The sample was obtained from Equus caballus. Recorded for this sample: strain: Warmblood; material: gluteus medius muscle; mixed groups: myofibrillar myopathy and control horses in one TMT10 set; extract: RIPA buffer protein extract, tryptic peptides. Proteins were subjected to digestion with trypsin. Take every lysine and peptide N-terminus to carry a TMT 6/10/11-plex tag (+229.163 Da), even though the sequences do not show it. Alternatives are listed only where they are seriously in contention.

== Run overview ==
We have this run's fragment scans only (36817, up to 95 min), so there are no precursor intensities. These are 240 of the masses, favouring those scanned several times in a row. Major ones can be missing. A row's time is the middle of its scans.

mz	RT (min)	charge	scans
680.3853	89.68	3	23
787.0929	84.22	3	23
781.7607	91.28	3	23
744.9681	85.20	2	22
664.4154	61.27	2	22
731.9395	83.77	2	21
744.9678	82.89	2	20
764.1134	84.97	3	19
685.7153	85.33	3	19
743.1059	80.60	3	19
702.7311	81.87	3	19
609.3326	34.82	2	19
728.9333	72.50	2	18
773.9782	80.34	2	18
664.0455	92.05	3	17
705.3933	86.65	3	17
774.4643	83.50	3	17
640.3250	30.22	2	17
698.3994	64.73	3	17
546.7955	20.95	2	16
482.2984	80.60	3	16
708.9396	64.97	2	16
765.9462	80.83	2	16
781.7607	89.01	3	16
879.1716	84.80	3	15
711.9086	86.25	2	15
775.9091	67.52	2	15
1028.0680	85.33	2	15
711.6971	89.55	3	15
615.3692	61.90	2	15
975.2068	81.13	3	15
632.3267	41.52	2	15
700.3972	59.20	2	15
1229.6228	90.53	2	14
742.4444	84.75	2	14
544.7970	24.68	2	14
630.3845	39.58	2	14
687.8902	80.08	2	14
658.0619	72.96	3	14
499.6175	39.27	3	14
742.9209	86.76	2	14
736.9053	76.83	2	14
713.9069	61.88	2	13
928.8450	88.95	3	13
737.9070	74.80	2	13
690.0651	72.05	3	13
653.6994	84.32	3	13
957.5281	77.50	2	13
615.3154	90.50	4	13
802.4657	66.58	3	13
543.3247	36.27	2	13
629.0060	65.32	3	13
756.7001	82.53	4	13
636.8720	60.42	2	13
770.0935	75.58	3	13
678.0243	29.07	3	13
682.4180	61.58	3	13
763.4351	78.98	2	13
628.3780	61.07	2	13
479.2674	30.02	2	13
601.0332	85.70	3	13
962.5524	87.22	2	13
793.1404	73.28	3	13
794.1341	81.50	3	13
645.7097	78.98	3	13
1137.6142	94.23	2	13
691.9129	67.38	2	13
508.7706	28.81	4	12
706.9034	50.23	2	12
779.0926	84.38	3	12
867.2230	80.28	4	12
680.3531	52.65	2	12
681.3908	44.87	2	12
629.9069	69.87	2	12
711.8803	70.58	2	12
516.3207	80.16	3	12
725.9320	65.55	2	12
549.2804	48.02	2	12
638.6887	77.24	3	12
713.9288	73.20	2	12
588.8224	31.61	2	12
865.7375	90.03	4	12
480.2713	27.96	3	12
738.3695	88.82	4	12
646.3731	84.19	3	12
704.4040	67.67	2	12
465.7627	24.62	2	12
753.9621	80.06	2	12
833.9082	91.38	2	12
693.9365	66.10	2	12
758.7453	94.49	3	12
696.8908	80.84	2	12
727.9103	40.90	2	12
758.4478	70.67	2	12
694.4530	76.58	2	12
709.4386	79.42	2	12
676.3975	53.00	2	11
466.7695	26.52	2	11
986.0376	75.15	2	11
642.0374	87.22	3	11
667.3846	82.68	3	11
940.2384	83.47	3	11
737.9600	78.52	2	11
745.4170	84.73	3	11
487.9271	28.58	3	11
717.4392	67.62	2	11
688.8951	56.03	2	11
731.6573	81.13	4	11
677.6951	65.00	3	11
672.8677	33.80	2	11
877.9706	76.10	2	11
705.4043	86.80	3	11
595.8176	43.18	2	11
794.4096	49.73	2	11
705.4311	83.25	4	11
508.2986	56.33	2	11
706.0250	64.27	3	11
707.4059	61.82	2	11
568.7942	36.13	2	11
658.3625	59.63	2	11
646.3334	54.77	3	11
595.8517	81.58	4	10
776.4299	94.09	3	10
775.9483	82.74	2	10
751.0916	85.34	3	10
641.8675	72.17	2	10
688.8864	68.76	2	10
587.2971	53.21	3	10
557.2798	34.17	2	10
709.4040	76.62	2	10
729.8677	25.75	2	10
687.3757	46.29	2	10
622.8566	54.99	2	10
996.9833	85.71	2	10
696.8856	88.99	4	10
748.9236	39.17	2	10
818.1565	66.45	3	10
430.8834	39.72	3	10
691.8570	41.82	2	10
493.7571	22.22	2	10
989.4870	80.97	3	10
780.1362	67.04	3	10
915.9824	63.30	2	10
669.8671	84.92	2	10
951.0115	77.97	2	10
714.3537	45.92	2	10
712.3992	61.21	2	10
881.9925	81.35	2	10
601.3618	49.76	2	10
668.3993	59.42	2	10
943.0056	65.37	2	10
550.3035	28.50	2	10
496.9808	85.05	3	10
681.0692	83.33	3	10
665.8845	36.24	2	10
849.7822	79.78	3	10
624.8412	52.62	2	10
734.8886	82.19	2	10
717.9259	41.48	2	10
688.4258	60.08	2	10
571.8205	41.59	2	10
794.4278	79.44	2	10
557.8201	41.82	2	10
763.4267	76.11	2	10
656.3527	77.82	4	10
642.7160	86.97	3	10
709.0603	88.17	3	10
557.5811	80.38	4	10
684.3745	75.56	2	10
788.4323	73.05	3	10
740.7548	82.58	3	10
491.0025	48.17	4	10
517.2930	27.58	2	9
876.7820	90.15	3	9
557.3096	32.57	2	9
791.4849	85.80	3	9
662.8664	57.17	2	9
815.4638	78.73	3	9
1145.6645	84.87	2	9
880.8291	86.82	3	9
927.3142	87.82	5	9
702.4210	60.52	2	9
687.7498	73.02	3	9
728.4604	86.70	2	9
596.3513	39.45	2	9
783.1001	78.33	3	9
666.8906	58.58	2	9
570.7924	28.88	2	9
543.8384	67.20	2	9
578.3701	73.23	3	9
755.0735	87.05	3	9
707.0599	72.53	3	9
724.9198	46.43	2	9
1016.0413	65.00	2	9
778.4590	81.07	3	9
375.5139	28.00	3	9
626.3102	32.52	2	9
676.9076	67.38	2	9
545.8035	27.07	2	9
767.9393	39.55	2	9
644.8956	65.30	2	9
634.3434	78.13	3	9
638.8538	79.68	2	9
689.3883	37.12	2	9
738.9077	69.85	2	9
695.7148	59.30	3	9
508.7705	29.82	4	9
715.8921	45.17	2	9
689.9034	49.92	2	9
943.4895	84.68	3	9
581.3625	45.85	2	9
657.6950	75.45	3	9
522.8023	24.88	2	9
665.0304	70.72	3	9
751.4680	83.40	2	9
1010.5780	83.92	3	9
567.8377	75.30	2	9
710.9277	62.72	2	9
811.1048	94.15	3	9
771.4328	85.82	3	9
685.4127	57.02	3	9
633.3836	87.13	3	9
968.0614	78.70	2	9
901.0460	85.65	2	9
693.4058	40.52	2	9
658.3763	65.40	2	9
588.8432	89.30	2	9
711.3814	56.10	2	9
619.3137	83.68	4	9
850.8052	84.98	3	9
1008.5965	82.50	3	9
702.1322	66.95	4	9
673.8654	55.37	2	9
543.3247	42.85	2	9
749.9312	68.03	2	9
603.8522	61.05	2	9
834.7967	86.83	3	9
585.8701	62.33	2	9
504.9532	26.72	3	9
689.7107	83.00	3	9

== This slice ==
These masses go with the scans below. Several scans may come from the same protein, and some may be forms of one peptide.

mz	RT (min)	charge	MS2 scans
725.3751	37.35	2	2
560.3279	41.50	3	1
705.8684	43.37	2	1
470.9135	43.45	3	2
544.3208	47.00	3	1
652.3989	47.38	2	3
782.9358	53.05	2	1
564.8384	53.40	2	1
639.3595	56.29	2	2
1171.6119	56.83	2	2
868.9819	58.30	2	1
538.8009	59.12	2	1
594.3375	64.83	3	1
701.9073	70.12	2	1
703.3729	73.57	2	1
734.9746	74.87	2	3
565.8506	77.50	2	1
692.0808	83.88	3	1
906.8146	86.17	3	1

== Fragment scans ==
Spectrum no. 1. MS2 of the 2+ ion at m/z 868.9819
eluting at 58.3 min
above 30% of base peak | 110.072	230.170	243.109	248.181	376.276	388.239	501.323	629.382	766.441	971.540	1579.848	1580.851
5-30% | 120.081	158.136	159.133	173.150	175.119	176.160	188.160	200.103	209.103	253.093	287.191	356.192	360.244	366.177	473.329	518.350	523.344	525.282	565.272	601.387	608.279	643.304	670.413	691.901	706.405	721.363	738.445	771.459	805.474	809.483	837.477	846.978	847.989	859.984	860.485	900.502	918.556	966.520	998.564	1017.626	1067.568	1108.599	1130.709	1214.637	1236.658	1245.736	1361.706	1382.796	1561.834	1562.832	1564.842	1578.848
Candidate: GTLQHAETFFK - almost certain
From: Cystathionine gamma-lyase (CTH, A0A9L0R180)
Peak labels:
230.17  cleaved tag
629.38  b4
110.07  immonium H
376.28  y1
501.32  b3
971.54  y6
766.44  b5
388.24  b2
523.34  y2
1108.60  y7
771.46  y4
900.50  y5
670.41  y3
837.48  b6
601.39  a4
473.33  a3
966.52  b7
360.24  a2
738.45  a5
860.49  precursor-NH3^2
287.19  b1
1067.57  b8
859.98  precursor-H2O^2
1214.64  b9
1236.66  y8
120.08  immonium F
209.10  HA internal
1361.71  b10
525.28  b8-H2O^2
809.48  a6

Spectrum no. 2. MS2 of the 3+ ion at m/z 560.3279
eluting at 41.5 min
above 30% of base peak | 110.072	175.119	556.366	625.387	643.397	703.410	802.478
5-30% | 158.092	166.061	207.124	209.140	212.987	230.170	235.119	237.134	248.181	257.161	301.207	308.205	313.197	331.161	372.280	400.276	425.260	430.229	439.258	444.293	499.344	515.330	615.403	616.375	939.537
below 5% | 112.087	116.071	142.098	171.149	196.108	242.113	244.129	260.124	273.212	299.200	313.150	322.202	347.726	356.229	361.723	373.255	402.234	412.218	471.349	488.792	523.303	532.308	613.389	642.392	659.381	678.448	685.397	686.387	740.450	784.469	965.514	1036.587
Candidate: AVVGSPHVSTAAVVR - almost certain
From: Probable D-lactate dehydrogenase, mitochondrial (LDHD, F6QED3)
Peak labels:
643.40  b5
703.41  y7
802.48  y8
110.07  immonium H
556.37  b4
625.39  b5-H2O
175.12  y1
400.28  b2
207.12  PH-CO internal
439.26  b7^2
615.40  a5
499.34  b3
235.12  PH internal
939.54  y9
230.17  cleaved tag
331.16  STAA internal
257.16  y2-NH3
616.38  y6
301.21  b1
515.33  y5
372.28  a2
158.09  y1-NH3
444.29  y4
209.14  HV-CO internal
237.13  HV internal
260.12  STA internal
740.45  b6
242.11  GSP internal
244.13  VGS internal
784.47  y8-H2O
1036.59  y10
523.30  b9-H2O^2
532.31  b9^2
356.23  y3-NH3
373.26  y3
488.79  b8^2
273.21  a1
471.35  a3
685.40  y7-H2O
112.09  immonium R-NH3
686.39  y7-NH3

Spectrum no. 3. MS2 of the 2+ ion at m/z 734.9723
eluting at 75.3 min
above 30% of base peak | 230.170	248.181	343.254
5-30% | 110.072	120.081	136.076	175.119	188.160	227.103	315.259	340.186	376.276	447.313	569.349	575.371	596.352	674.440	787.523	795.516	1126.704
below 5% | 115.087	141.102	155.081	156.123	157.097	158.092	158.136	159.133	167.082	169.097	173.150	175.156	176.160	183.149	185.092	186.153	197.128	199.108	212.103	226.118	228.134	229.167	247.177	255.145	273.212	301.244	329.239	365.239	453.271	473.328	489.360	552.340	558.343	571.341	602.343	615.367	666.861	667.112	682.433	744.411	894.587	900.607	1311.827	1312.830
Candidate: LPEILVQAK - almost certain
From: Probable D-lactate dehydrogenase, mitochondrial (LDHD, F6QED3)
Peak labels:
230.17  cleaved tag
343.25  b1
376.28  y1
315.26  a1
1126.70  y8
575.37  y3
447.31  y2
674.44  y4
340.19  PEI internal
569.35  b3
795.52  b5
787.52  y5
453.27  PEIL internal
682.43  b4
900.61  y6
894.59  b6
558.34  y3-NH3
552.34  PEILV internal

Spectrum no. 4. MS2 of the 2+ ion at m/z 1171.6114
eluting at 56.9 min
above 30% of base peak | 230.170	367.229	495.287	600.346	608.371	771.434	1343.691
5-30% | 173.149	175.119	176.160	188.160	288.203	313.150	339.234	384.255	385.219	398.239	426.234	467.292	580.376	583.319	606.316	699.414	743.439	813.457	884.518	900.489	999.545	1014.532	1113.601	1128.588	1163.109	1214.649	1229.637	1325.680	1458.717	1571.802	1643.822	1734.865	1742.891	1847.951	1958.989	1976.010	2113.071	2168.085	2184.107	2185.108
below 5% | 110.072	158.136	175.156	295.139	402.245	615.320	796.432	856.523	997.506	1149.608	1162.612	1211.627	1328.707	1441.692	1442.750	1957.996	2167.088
Candidate: HQLYIDETVNSNVPTNIR - almost certain
From: Fibrinogen beta chain (FGB, F6PH38)
Peak labels:
230.17  cleaved tag
367.23  b1
495.29  b2
608.37  b3
1343.69  y12
600.35  y5
771.43  b4
175.12  y1
339.23  a1
999.55  b6
1734.87  y15
1458.72  y13
1571.80  y14
583.32  y5-NH3
1847.95  y16
1976.01  y17
884.52  b5
1163.11  precursor-NH3^2
1214.65  y11
467.29  a2
743.44  a4
1958.99  y17-NH3
580.38  a3
313.15  PTN internal
1643.82  b12
1014.53  y9
699.41  y6
1128.59  b7
385.22  y3-NH3
900.49  y8
1113.60  y10
1742.89  b13
426.23  PTNI internal
1229.64  b8
813.46  y7
288.20  y2
1325.68  y12-H2O
1162.61  precursor-H2O^2
402.25  y3
1328.71  b9
796.43  y7-NH3
110.07  immonium H
997.51  y9-NH3
856.52  a5
1958.00  y17-H2O
1441.69  y13-NH3
1442.75  b10
1211.63  b8-H2O
295.14  PTN-H2O internal

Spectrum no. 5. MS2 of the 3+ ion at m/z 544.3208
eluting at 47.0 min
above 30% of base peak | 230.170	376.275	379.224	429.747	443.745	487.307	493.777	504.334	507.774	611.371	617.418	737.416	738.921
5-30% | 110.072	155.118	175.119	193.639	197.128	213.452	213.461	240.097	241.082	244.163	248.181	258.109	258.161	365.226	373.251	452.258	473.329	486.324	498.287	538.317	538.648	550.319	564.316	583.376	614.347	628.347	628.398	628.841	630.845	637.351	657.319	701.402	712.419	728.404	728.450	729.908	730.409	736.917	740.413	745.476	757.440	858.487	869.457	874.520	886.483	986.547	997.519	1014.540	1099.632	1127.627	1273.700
Candidate: RELEEQLQK - almost certain
From: ADP-ribose pyrophosphatase, mitochondrial (NUDT9, A0A3Q2HZH7)
Peak labels:
376.28  y1
504.33  y2
230.17  cleaved tag
507.77  b6^2
443.75  b5^2
617.42  y3
611.37  b3-NH3
379.22  b4^2
538.65  precursor-NH3^3
740.41  b4-NH3
886.48  b5
1014.54  b6
498.29  b2-NH3
258.16  b2^2
869.46  b5-NH3
564.32  b7^2
728.45  y4-NH3
1099.63  a7
986.55  a6
745.48  y4
550.32  y7-NH3^2
997.52  b6-NH3
628.35  b8^2
757.44  b4
858.49  a5
538.32  precursor-H2O^3
1127.63  b7
240.10  EQ-H2O internal
628.84  b8^2 M+1
258.11  EQ internal
614.35  y8-H2O^2
486.32  y2-H2O
874.52  y5
193.64  b1^2
628.40  b3

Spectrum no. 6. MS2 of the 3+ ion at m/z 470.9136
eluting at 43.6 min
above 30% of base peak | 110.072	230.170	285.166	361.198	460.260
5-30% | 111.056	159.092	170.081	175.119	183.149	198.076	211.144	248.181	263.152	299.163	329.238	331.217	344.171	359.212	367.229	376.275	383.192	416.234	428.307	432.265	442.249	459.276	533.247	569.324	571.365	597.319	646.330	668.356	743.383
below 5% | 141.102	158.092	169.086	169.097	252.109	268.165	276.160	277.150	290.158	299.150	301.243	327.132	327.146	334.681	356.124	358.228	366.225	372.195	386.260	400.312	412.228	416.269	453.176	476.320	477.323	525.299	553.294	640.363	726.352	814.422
Candidate: ETHAPLGDWR - almost certain
From: Multifunctional fusion protein (ALDH4A1, A0A9L0TI01)
Peak labels:
110.07  immonium H
361.20  y2
460.26  b2
230.17  cleaved tag
743.38  y6
597.32  b3
299.16  b3^2
183.15  PL-CO internal
359.21  b1
646.33  y5
175.12  y1
533.25  y4
569.32  a3
159.09  immonium W
432.27  a2
383.19  PLGD internal
442.25  b2-H2O
668.36  b4
344.17  y2-NH3
211.14  PL internal
331.22  a1
334.68  b4^2
158.09  y1-NH3
640.36  a4
372.20  y6^2
814.42  y7
268.17  PLG internal
141.10  AP-CO internal
169.10  AP internal
726.35  y6-NH3
290.16  b3-H2O^2

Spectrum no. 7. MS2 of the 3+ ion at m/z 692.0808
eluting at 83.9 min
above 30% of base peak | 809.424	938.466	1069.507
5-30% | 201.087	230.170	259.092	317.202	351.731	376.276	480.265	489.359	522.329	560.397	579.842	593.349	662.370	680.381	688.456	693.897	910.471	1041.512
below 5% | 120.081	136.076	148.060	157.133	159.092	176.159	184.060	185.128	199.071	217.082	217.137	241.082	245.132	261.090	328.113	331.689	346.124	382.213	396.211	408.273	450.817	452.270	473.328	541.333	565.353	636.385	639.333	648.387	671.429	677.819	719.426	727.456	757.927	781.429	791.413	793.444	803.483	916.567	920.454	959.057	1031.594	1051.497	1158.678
Candidate: KDLLDDLDQALK - almost certain
From: Cystathionine gamma-lyase (CTH, A0A9L0R180)
Peak labels:
579.84  b6^2
230.17  cleaved tag
376.28  y1
351.73  b2^2
693.90  b8^2
522.33  b5^2
489.36  y2
560.40  y3
688.46  y4
757.93  b9^2
803.48  y5
408.27  b3^2
671.43  y4-NH3
636.39  b7^2
916.57  y6
793.44  b10^2
1158.68  b6
1031.59  y7

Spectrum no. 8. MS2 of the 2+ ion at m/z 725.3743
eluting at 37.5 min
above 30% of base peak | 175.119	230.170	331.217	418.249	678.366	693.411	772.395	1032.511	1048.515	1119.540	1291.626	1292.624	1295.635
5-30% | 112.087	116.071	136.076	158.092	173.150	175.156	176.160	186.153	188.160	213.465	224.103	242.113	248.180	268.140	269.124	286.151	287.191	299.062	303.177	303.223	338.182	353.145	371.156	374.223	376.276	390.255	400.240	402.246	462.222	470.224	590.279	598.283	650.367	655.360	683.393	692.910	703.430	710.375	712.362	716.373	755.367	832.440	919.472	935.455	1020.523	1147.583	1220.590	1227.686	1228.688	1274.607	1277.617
Candidate: TSPYPGSEVQR - almost certain
From: ADP-ribose pyrophosphatase, mitochondrial (NUDT9, A0A3Q2HZH7)
Peak labels:
230.17  cleaved tag
175.12  y1
678.37  b4
1032.51  y9
418.25  b2
772.40  y7
331.22  b1
1119.54  y10
1048.52  b8
303.22  a1
402.25  y3
650.37  a4
390.26  a2
286.15  y2-NH3
755.37  y7-NH3
371.16  PGSE internal
716.37  precursor-H2O^2
1147.58  b9
400.24  b2-H2O
470.22  PGSEV internal
136.08  immonium Y
242.11  PGS internal
935.46  y8
1020.52  a8
158.09  y1-NH3
224.10  PGS-H2O internal
303.18  y2
112.09  immonium R-NH3
598.28  PGSEVQ internal
832.44  b6
919.47  b7

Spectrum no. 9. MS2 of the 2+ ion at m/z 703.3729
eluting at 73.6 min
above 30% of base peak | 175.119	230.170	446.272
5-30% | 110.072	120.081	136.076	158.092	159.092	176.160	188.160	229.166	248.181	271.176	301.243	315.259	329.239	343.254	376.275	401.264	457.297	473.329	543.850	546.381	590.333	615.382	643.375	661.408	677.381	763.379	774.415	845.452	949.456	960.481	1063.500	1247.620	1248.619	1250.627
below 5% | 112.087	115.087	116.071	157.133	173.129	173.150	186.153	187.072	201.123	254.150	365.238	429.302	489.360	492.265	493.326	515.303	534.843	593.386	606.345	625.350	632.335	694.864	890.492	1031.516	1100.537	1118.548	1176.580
Candidate: LNWMADASLR - almost certain
From: Malonyl-CoA decarboxylase, mitochondrial (MLYCD, F6UPW1)
Peak labels:
230.17  cleaved tag
446.27  y4
175.12  y1
960.48  b6
343.25  b1
457.30  b2
315.26  a1
643.38  b3
1063.50  y9
158.09  y1-NH3
159.09  immonium W
774.42  b4
615.38  a3
271.18  y2-NH3
949.46  y8
763.38  y7
845.45  b5
1118.55  b8
1031.52  b7
632.34  y6
1100.54  b8-H2O
694.86  precursor-NH3^2
112.09  immonium R-NH3
429.30  a2

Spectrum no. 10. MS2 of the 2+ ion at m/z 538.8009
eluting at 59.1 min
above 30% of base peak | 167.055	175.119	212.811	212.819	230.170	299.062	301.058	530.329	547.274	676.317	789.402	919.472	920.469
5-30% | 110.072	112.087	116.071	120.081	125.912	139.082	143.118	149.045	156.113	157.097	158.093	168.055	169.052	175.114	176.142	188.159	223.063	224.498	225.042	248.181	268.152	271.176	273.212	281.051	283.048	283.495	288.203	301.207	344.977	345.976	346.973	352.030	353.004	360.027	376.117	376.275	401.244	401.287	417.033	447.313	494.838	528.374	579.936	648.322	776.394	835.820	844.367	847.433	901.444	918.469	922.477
Candidate: AMDELLR - almost certain
From: Malonyl-CoA decarboxylase, mitochondrial (MLYCD, F6UPW1)
Peak labels:
175.12  y1
676.32  b4
230.17  cleaved tag
547.27  b3
530.33  y4
789.40  b5
401.29  y3
271.18  y2-NH3
648.32  a4
301.21  b1
158.09  y1-NH3
273.21  a1
288.20  y2
376.12  MDE internal
112.09  immonium R-NH3
776.39  y6

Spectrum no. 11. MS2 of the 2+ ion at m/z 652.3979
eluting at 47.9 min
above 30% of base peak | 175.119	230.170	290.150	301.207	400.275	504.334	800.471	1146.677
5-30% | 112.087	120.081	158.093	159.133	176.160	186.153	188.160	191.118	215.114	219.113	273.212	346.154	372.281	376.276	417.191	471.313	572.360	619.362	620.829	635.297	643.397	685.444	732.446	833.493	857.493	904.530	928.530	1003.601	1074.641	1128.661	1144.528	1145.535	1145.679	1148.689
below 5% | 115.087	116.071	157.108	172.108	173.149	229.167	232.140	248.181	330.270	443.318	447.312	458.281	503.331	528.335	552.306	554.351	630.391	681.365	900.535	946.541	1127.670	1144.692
Candidate: AVATLDGAK - almost certain
From: Cystathionine gamma-lyase (CTH, A0A9L0R180)
Peak labels:
230.17  cleaved tag
504.33  y3
301.21  b1
400.28  b2
800.47  b6
376.28  y1
273.21  a1
904.53  y7
572.36  b4
471.31  b3
619.36  y4
833.49  y6
372.28  a2
1003.60  y8
732.45  y5
857.49  b7
643.40  precursor-H2O^2
928.53  b8
685.44  b5
447.31  y2
554.35  b4-H2O
900.54  a8
443.32  a3

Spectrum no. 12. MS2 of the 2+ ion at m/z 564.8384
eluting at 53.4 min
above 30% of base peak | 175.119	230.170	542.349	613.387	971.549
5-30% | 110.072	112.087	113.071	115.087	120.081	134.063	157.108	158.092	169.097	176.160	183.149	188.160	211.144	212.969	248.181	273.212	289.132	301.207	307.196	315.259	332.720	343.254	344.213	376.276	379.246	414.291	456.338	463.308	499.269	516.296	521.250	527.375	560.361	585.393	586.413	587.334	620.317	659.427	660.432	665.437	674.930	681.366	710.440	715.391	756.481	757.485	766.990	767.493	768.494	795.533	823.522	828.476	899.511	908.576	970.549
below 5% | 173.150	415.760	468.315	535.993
Candidate: ALQAPLMR - almost certain
From: Malonyl-CoA decarboxylase, mitochondrial (MLYCD, F6UPW1)
Peak labels:
230.17  cleaved tag
175.12  y1
613.39  b4
542.35  b3
301.21  b1
823.52  b6
414.29  b2
289.13  y2-NH3
273.21  a1
499.27  y4-NH3
112.09  immonium R-NH3
828.48  y7
158.09  y1-NH3
587.33  y5
516.30  y4
795.53  a6
715.39  y6
710.44  b5
585.39  a4
157.11  y1-H2O

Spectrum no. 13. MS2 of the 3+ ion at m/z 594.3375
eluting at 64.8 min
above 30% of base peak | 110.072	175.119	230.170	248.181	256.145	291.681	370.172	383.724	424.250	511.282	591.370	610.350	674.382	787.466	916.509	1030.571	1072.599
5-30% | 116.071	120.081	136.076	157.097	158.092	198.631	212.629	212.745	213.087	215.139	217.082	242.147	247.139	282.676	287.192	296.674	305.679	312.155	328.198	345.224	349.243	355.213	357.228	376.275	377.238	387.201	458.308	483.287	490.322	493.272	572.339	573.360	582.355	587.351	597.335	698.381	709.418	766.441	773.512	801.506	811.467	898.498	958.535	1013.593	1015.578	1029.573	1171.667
Candidate: GHSVVGVEISELGIR - almost certain
From: Thiopurine S-methyltransferase (TPMT, Q3BCR6)
Peak labels:
175.12  y1
230.17  cleaved tag
511.28  b3
256.15  b3^2
674.38  y6
110.07  immonium H
1072.60  y10
424.25  b2
383.72  b6^2
610.35  b4
916.51  y8
787.47  y7
247.14  b3-H2O^2
493.27  b3-H2O
766.44  b6
305.68  b4^2
212.63  b2^2
458.31  y4
582.36  a4
296.67  b4-H2O^2
1171.67  y11
158.09  y1-NH3
345.22  y3
157.10  VG internal
709.42  b5
328.20  y3-NH3
287.19  b1
587.35  y5
483.29  a3
898.50  y8-H2O
1015.58  y9
217.08  SE internal
355.21  b5^2
Probable second peptide in the scan: FLTPLPDR (2+, m/z 594.35): y3 387.20, b2 490.32, b3 591.37, y5 597.34, y6 698.38, b5 801.51, y7 811.47, b7 1013.59

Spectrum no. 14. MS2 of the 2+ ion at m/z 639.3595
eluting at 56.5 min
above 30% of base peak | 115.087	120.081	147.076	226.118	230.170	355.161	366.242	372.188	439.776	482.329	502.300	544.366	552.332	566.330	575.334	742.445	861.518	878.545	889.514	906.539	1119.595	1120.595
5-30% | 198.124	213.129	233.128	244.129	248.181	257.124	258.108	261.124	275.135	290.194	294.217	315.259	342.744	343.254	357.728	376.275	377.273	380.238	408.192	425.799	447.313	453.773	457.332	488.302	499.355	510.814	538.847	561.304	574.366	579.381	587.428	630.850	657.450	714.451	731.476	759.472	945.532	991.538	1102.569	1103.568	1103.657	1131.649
Candidate: IRPYFPQQ - almost certain
From: Fibrinogen beta chain (FGB, F6PH38)
Peak labels:
878.55  a5
120.08  immonium F
230.17  cleaved tag
372.19  y3
742.45  b4-NH3
482.33  b2-NH3
355.16  y3-NH3
502.30  b6^2
147.08  y1
889.51  b5-NH3
906.54  b5
566.33  b7^2
258.11  y2-NH3
630.85  precursor-NH3^2
257.12  y2-H2O
499.36  b2
343.25  b1
453.77  b5^2
759.47  b4
731.48  a4
1103.66  a7
315.26  a1
380.24  b4^2
275.14  y2
579.38  b3-NH3
1131.65  b7
408.19  PYF internal

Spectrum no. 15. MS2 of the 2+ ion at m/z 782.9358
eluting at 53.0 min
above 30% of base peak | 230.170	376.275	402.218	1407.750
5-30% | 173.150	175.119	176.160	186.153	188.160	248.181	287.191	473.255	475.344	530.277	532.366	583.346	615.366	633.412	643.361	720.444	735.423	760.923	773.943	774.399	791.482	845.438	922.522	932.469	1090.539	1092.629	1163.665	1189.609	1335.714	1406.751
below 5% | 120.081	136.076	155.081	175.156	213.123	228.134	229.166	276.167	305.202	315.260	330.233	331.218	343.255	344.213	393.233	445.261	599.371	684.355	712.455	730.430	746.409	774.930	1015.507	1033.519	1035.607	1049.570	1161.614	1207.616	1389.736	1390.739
Candidate: GDAGIMASTGVK - almost certain
From: NAD(P)H-hydrate epimerase (NAXE, A0A3Q2LNW9)
Peak labels:
230.17  cleaved tag
376.28  y1
402.22  b2
530.28  b4
643.36  b5
922.52  y7
774.40  b6
615.37  a5
532.37  y3
845.44  b7
720.44  y5
791.48  y6
1163.67  y10
473.26  b3
932.47  b8
633.41  y4
1090.54  b10
1189.61  b11
475.34  y2
1092.63  y9
773.94  precursor-H2O^2
287.19  b1
1033.52  b9
445.26  a3
1015.51  b9-H2O
746.41  a6
1161.61  a11
1035.61  y8

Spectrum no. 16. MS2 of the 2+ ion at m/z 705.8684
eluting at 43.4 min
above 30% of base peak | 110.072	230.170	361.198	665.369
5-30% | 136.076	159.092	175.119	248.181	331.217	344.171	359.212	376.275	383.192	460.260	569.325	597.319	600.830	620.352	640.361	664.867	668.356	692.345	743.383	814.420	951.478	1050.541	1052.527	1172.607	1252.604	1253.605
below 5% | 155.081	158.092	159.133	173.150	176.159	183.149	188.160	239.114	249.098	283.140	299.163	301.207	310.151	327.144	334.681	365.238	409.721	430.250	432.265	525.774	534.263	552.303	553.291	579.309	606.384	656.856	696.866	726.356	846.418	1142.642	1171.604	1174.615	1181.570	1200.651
Same neutral mass as scan 6, in a different charge state and at about the same time. Recurring here: scan 6's b1, b2, b3, b4, y1, y2, y6 and y7.
Candidate: ETHAPLGDWR - almost certain
From: Multifunctional fusion protein (ALDH4A1, A0A9L0TI01)
Peak labels:
361.20  y2
230.17  cleaved tag
110.07  immonium H
668.36  b4
597.32  b3
175.12  y1
1050.54  b8
359.21  b1
743.38  y6
460.26  b2
1052.53  y9
159.09  immonium W
344.17  y2-NH3
331.22  a1
569.33  a3
951.48  y8
814.42  y7
640.36  a4
383.19  PLGD internal
432.27  a2
158.09  y1-NH3
525.77  b8^2
726.36  y6-NH3
239.11  TH internal
310.15  THA internal
696.87  precursor-H2O^2
579.31  b3-H2O

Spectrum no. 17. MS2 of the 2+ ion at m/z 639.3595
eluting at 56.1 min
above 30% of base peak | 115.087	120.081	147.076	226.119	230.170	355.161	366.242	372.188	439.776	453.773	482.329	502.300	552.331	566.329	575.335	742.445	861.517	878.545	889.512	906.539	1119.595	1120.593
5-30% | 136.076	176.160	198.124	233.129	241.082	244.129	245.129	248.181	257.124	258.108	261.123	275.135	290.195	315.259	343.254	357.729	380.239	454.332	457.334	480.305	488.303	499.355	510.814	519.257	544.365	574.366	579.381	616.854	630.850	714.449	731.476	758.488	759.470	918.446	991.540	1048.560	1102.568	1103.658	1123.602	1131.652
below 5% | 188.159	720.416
Same precursor as scan 14 and at about the same time. Recurring here: scan 14's b5, b5^2, b6^2, b7, b7^2, y1, y2 and y3.
Candidate: IRPYFPQQ - almost certain
From: Fibrinogen beta chain (FGB, F6PH38)
Peak labels:
226.12  PQ internal
878.55  a5
120.08  immonium F
742.45  b4-NH3
372.19  y3
147.08  y1
889.51  b5-NH3
906.54  b5
355.16  y3-NH3
502.30  b6^2
230.17  cleaved tag
482.33  b2-NH3
566.33  b7^2
453.77  b5^2
258.11  y2-NH3
630.85  precursor-NH3^2
257.12  y2-H2O
198.12  PQ-CO internal
1103.66  a7
499.36  b2
343.25  b1
759.47  b4
731.48  a4
380.24  b4^2
315.26  a1
275.14  y2
233.13  PY-CO internal
1131.65  b7
918.45  y7-NH3
519.26  y4
136.08  immonium Y
245.13  FP internal
261.12  PY internal
579.38  b3-NH3

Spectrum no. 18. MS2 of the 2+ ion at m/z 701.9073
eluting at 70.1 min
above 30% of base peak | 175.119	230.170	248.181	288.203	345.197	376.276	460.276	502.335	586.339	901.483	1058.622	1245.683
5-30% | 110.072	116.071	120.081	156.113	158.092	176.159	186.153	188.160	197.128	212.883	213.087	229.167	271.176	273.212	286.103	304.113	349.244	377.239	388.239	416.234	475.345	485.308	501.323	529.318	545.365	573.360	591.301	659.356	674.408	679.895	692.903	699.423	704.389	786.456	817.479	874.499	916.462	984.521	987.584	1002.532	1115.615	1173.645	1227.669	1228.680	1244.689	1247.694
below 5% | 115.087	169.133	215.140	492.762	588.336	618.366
Candidate: DALGISDTLIR - almost certain
From: Cystathionine gamma-lyase (CTH, A0A9L0R180)
Peak labels:
175.12  y1
502.34  y4
230.17  cleaved tag
901.48  b7
345.20  b1
586.34  b4
1058.62  y10
288.20  y2
416.23  b2
529.32  b3
874.50  y8
699.42  b5
271.18  y2-NH3
1002.53  b8
388.24  a2
704.39  y6
987.58  y9
692.90  precursor-H2O^2
158.09  y1-NH3
1115.62  b9
984.52  b8-H2O
501.32  a3
286.10  SDT-H2O internal
817.48  y7
786.46  b6
197.13  TL-H2O internal
304.11  SDT internal
485.31  y4-NH3
215.14  TL internal

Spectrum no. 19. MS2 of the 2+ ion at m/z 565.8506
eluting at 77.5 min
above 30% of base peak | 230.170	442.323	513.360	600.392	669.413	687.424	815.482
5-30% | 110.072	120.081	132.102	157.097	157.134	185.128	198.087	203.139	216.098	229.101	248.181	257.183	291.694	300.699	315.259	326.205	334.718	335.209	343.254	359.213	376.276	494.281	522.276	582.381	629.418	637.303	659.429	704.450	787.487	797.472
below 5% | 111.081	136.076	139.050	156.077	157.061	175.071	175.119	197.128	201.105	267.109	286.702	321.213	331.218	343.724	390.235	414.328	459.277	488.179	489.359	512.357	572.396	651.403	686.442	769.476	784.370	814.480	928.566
Candidate: LGRETGRL - about even
From: Dual specificity protein phosphatase 13B (DUSP13B, F7CNS5), if the peptide is right
Peak labels:
230.17  cleaved tag
132.10  y1
343.25  b1
315.26  a1

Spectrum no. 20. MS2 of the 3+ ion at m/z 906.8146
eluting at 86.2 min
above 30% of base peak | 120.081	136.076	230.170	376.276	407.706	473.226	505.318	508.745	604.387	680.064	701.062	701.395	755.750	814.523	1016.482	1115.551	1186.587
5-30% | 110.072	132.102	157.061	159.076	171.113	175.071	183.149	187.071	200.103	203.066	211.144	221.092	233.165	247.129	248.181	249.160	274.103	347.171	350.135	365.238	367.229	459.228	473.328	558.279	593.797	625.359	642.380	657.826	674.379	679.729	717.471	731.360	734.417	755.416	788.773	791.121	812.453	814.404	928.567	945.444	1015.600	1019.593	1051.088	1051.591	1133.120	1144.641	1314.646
Candidate: HFENGMAVAQFLESNPLVEK - almost certain
From: Cystathionine gamma-lyase (CTH, A0A9L0R180)
Peak labels:
814.52  y5
230.17  cleaved tag
508.75  b7^2
120.08  immonium F
407.71  b5^2
376.28  y1
505.32  y2
1016.48  b7
604.39  y3
1115.55  b8
1186.59  b9
473.23  b6^2
558.28  b8^2
945.44  b6
1015.60  y7
200.10  AQ internal
814.40  b5
1314.65  b10
717.47  y4
183.15  PL-CO internal
211.14  PL internal
593.80  b9^2
657.83  b10^2
1144.64  y8
367.23  b1
928.57  y6
171.11  AV internal
731.36  b11^2
347.17  AQF internal
110.07  immonium H

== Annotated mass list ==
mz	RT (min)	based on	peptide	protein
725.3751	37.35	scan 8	TSPYPGSEVQR	NUDT9
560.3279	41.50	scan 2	AVVGSPHVSTAAVVR	LDHD
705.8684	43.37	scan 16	ETHAPLGDWR	ALDH4A1
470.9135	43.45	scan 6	ETHAPLGDWR	ALDH4A1
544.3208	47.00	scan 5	RELEEQLQK	NUDT9
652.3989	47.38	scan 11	AVATLDGAK	CTH
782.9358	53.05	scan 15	GDAGIMASTGVK	NAXE
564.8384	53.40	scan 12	ALQAPLMR	MLYCD
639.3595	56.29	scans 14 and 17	IRPYFPQQ	FGB
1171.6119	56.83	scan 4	HQLYIDETVNSNVPTNIR	FGB
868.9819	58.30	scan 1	GTLQHAETFFK	CTH
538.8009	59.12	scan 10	AMDELLR	MLYCD
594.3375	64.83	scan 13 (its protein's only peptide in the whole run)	GHSVVGVEISELGIR	TPMT (rests on one peptide)
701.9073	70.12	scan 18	DALGISDTLIR	CTH
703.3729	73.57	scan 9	LNWMADASLR	MLYCD
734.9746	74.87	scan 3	LPEILVQAK	LDHD
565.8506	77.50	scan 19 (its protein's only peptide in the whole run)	LGRETGRL (only a guess)	DUSP13B, if the peptide is right (rests on one peptide)
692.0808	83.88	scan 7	KDLLDDLDQALK	CTH
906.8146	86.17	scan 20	HFENGMAVAQFLESNPLVEK	CTH

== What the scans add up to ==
- Scans 1, 7, 11, 18 and 20: 5 peptides of Cystathionine gamma-lyase (CTH, A0A9L0R180). These scans cover residues 101-109, 296-315, 347-357, 392-402 and 411-422 of its 432 residues.
- Scans 2 and 3: 2 peptides of Probable D-lactate dehydrogenase, mitochondrial (LDHD, F6QED3). These scans cover residues 37-51 and 375-383 of its 484 residues.
- Scans 4, 14 and 17: 2 peptides of Fibrinogen beta chain (FGB, F6PH38). These scans cover residues 183-200 and 488-495 of its 495 residues.
- Scans 5 and 8: 2 peptides of ADP-ribose pyrophosphatase, mitochondrial (NUDT9, A0A3Q2HZH7). These scans cover residues 67-77 and 247-255 of its 350 residues.
- Scans 9, 10 and 12: 3 peptides of Malonyl-CoA decarboxylase, mitochondrial (MLYCD, F6UPW1). These scans cover residues 41-47, 395-402 and 435-444 of its 495 residues.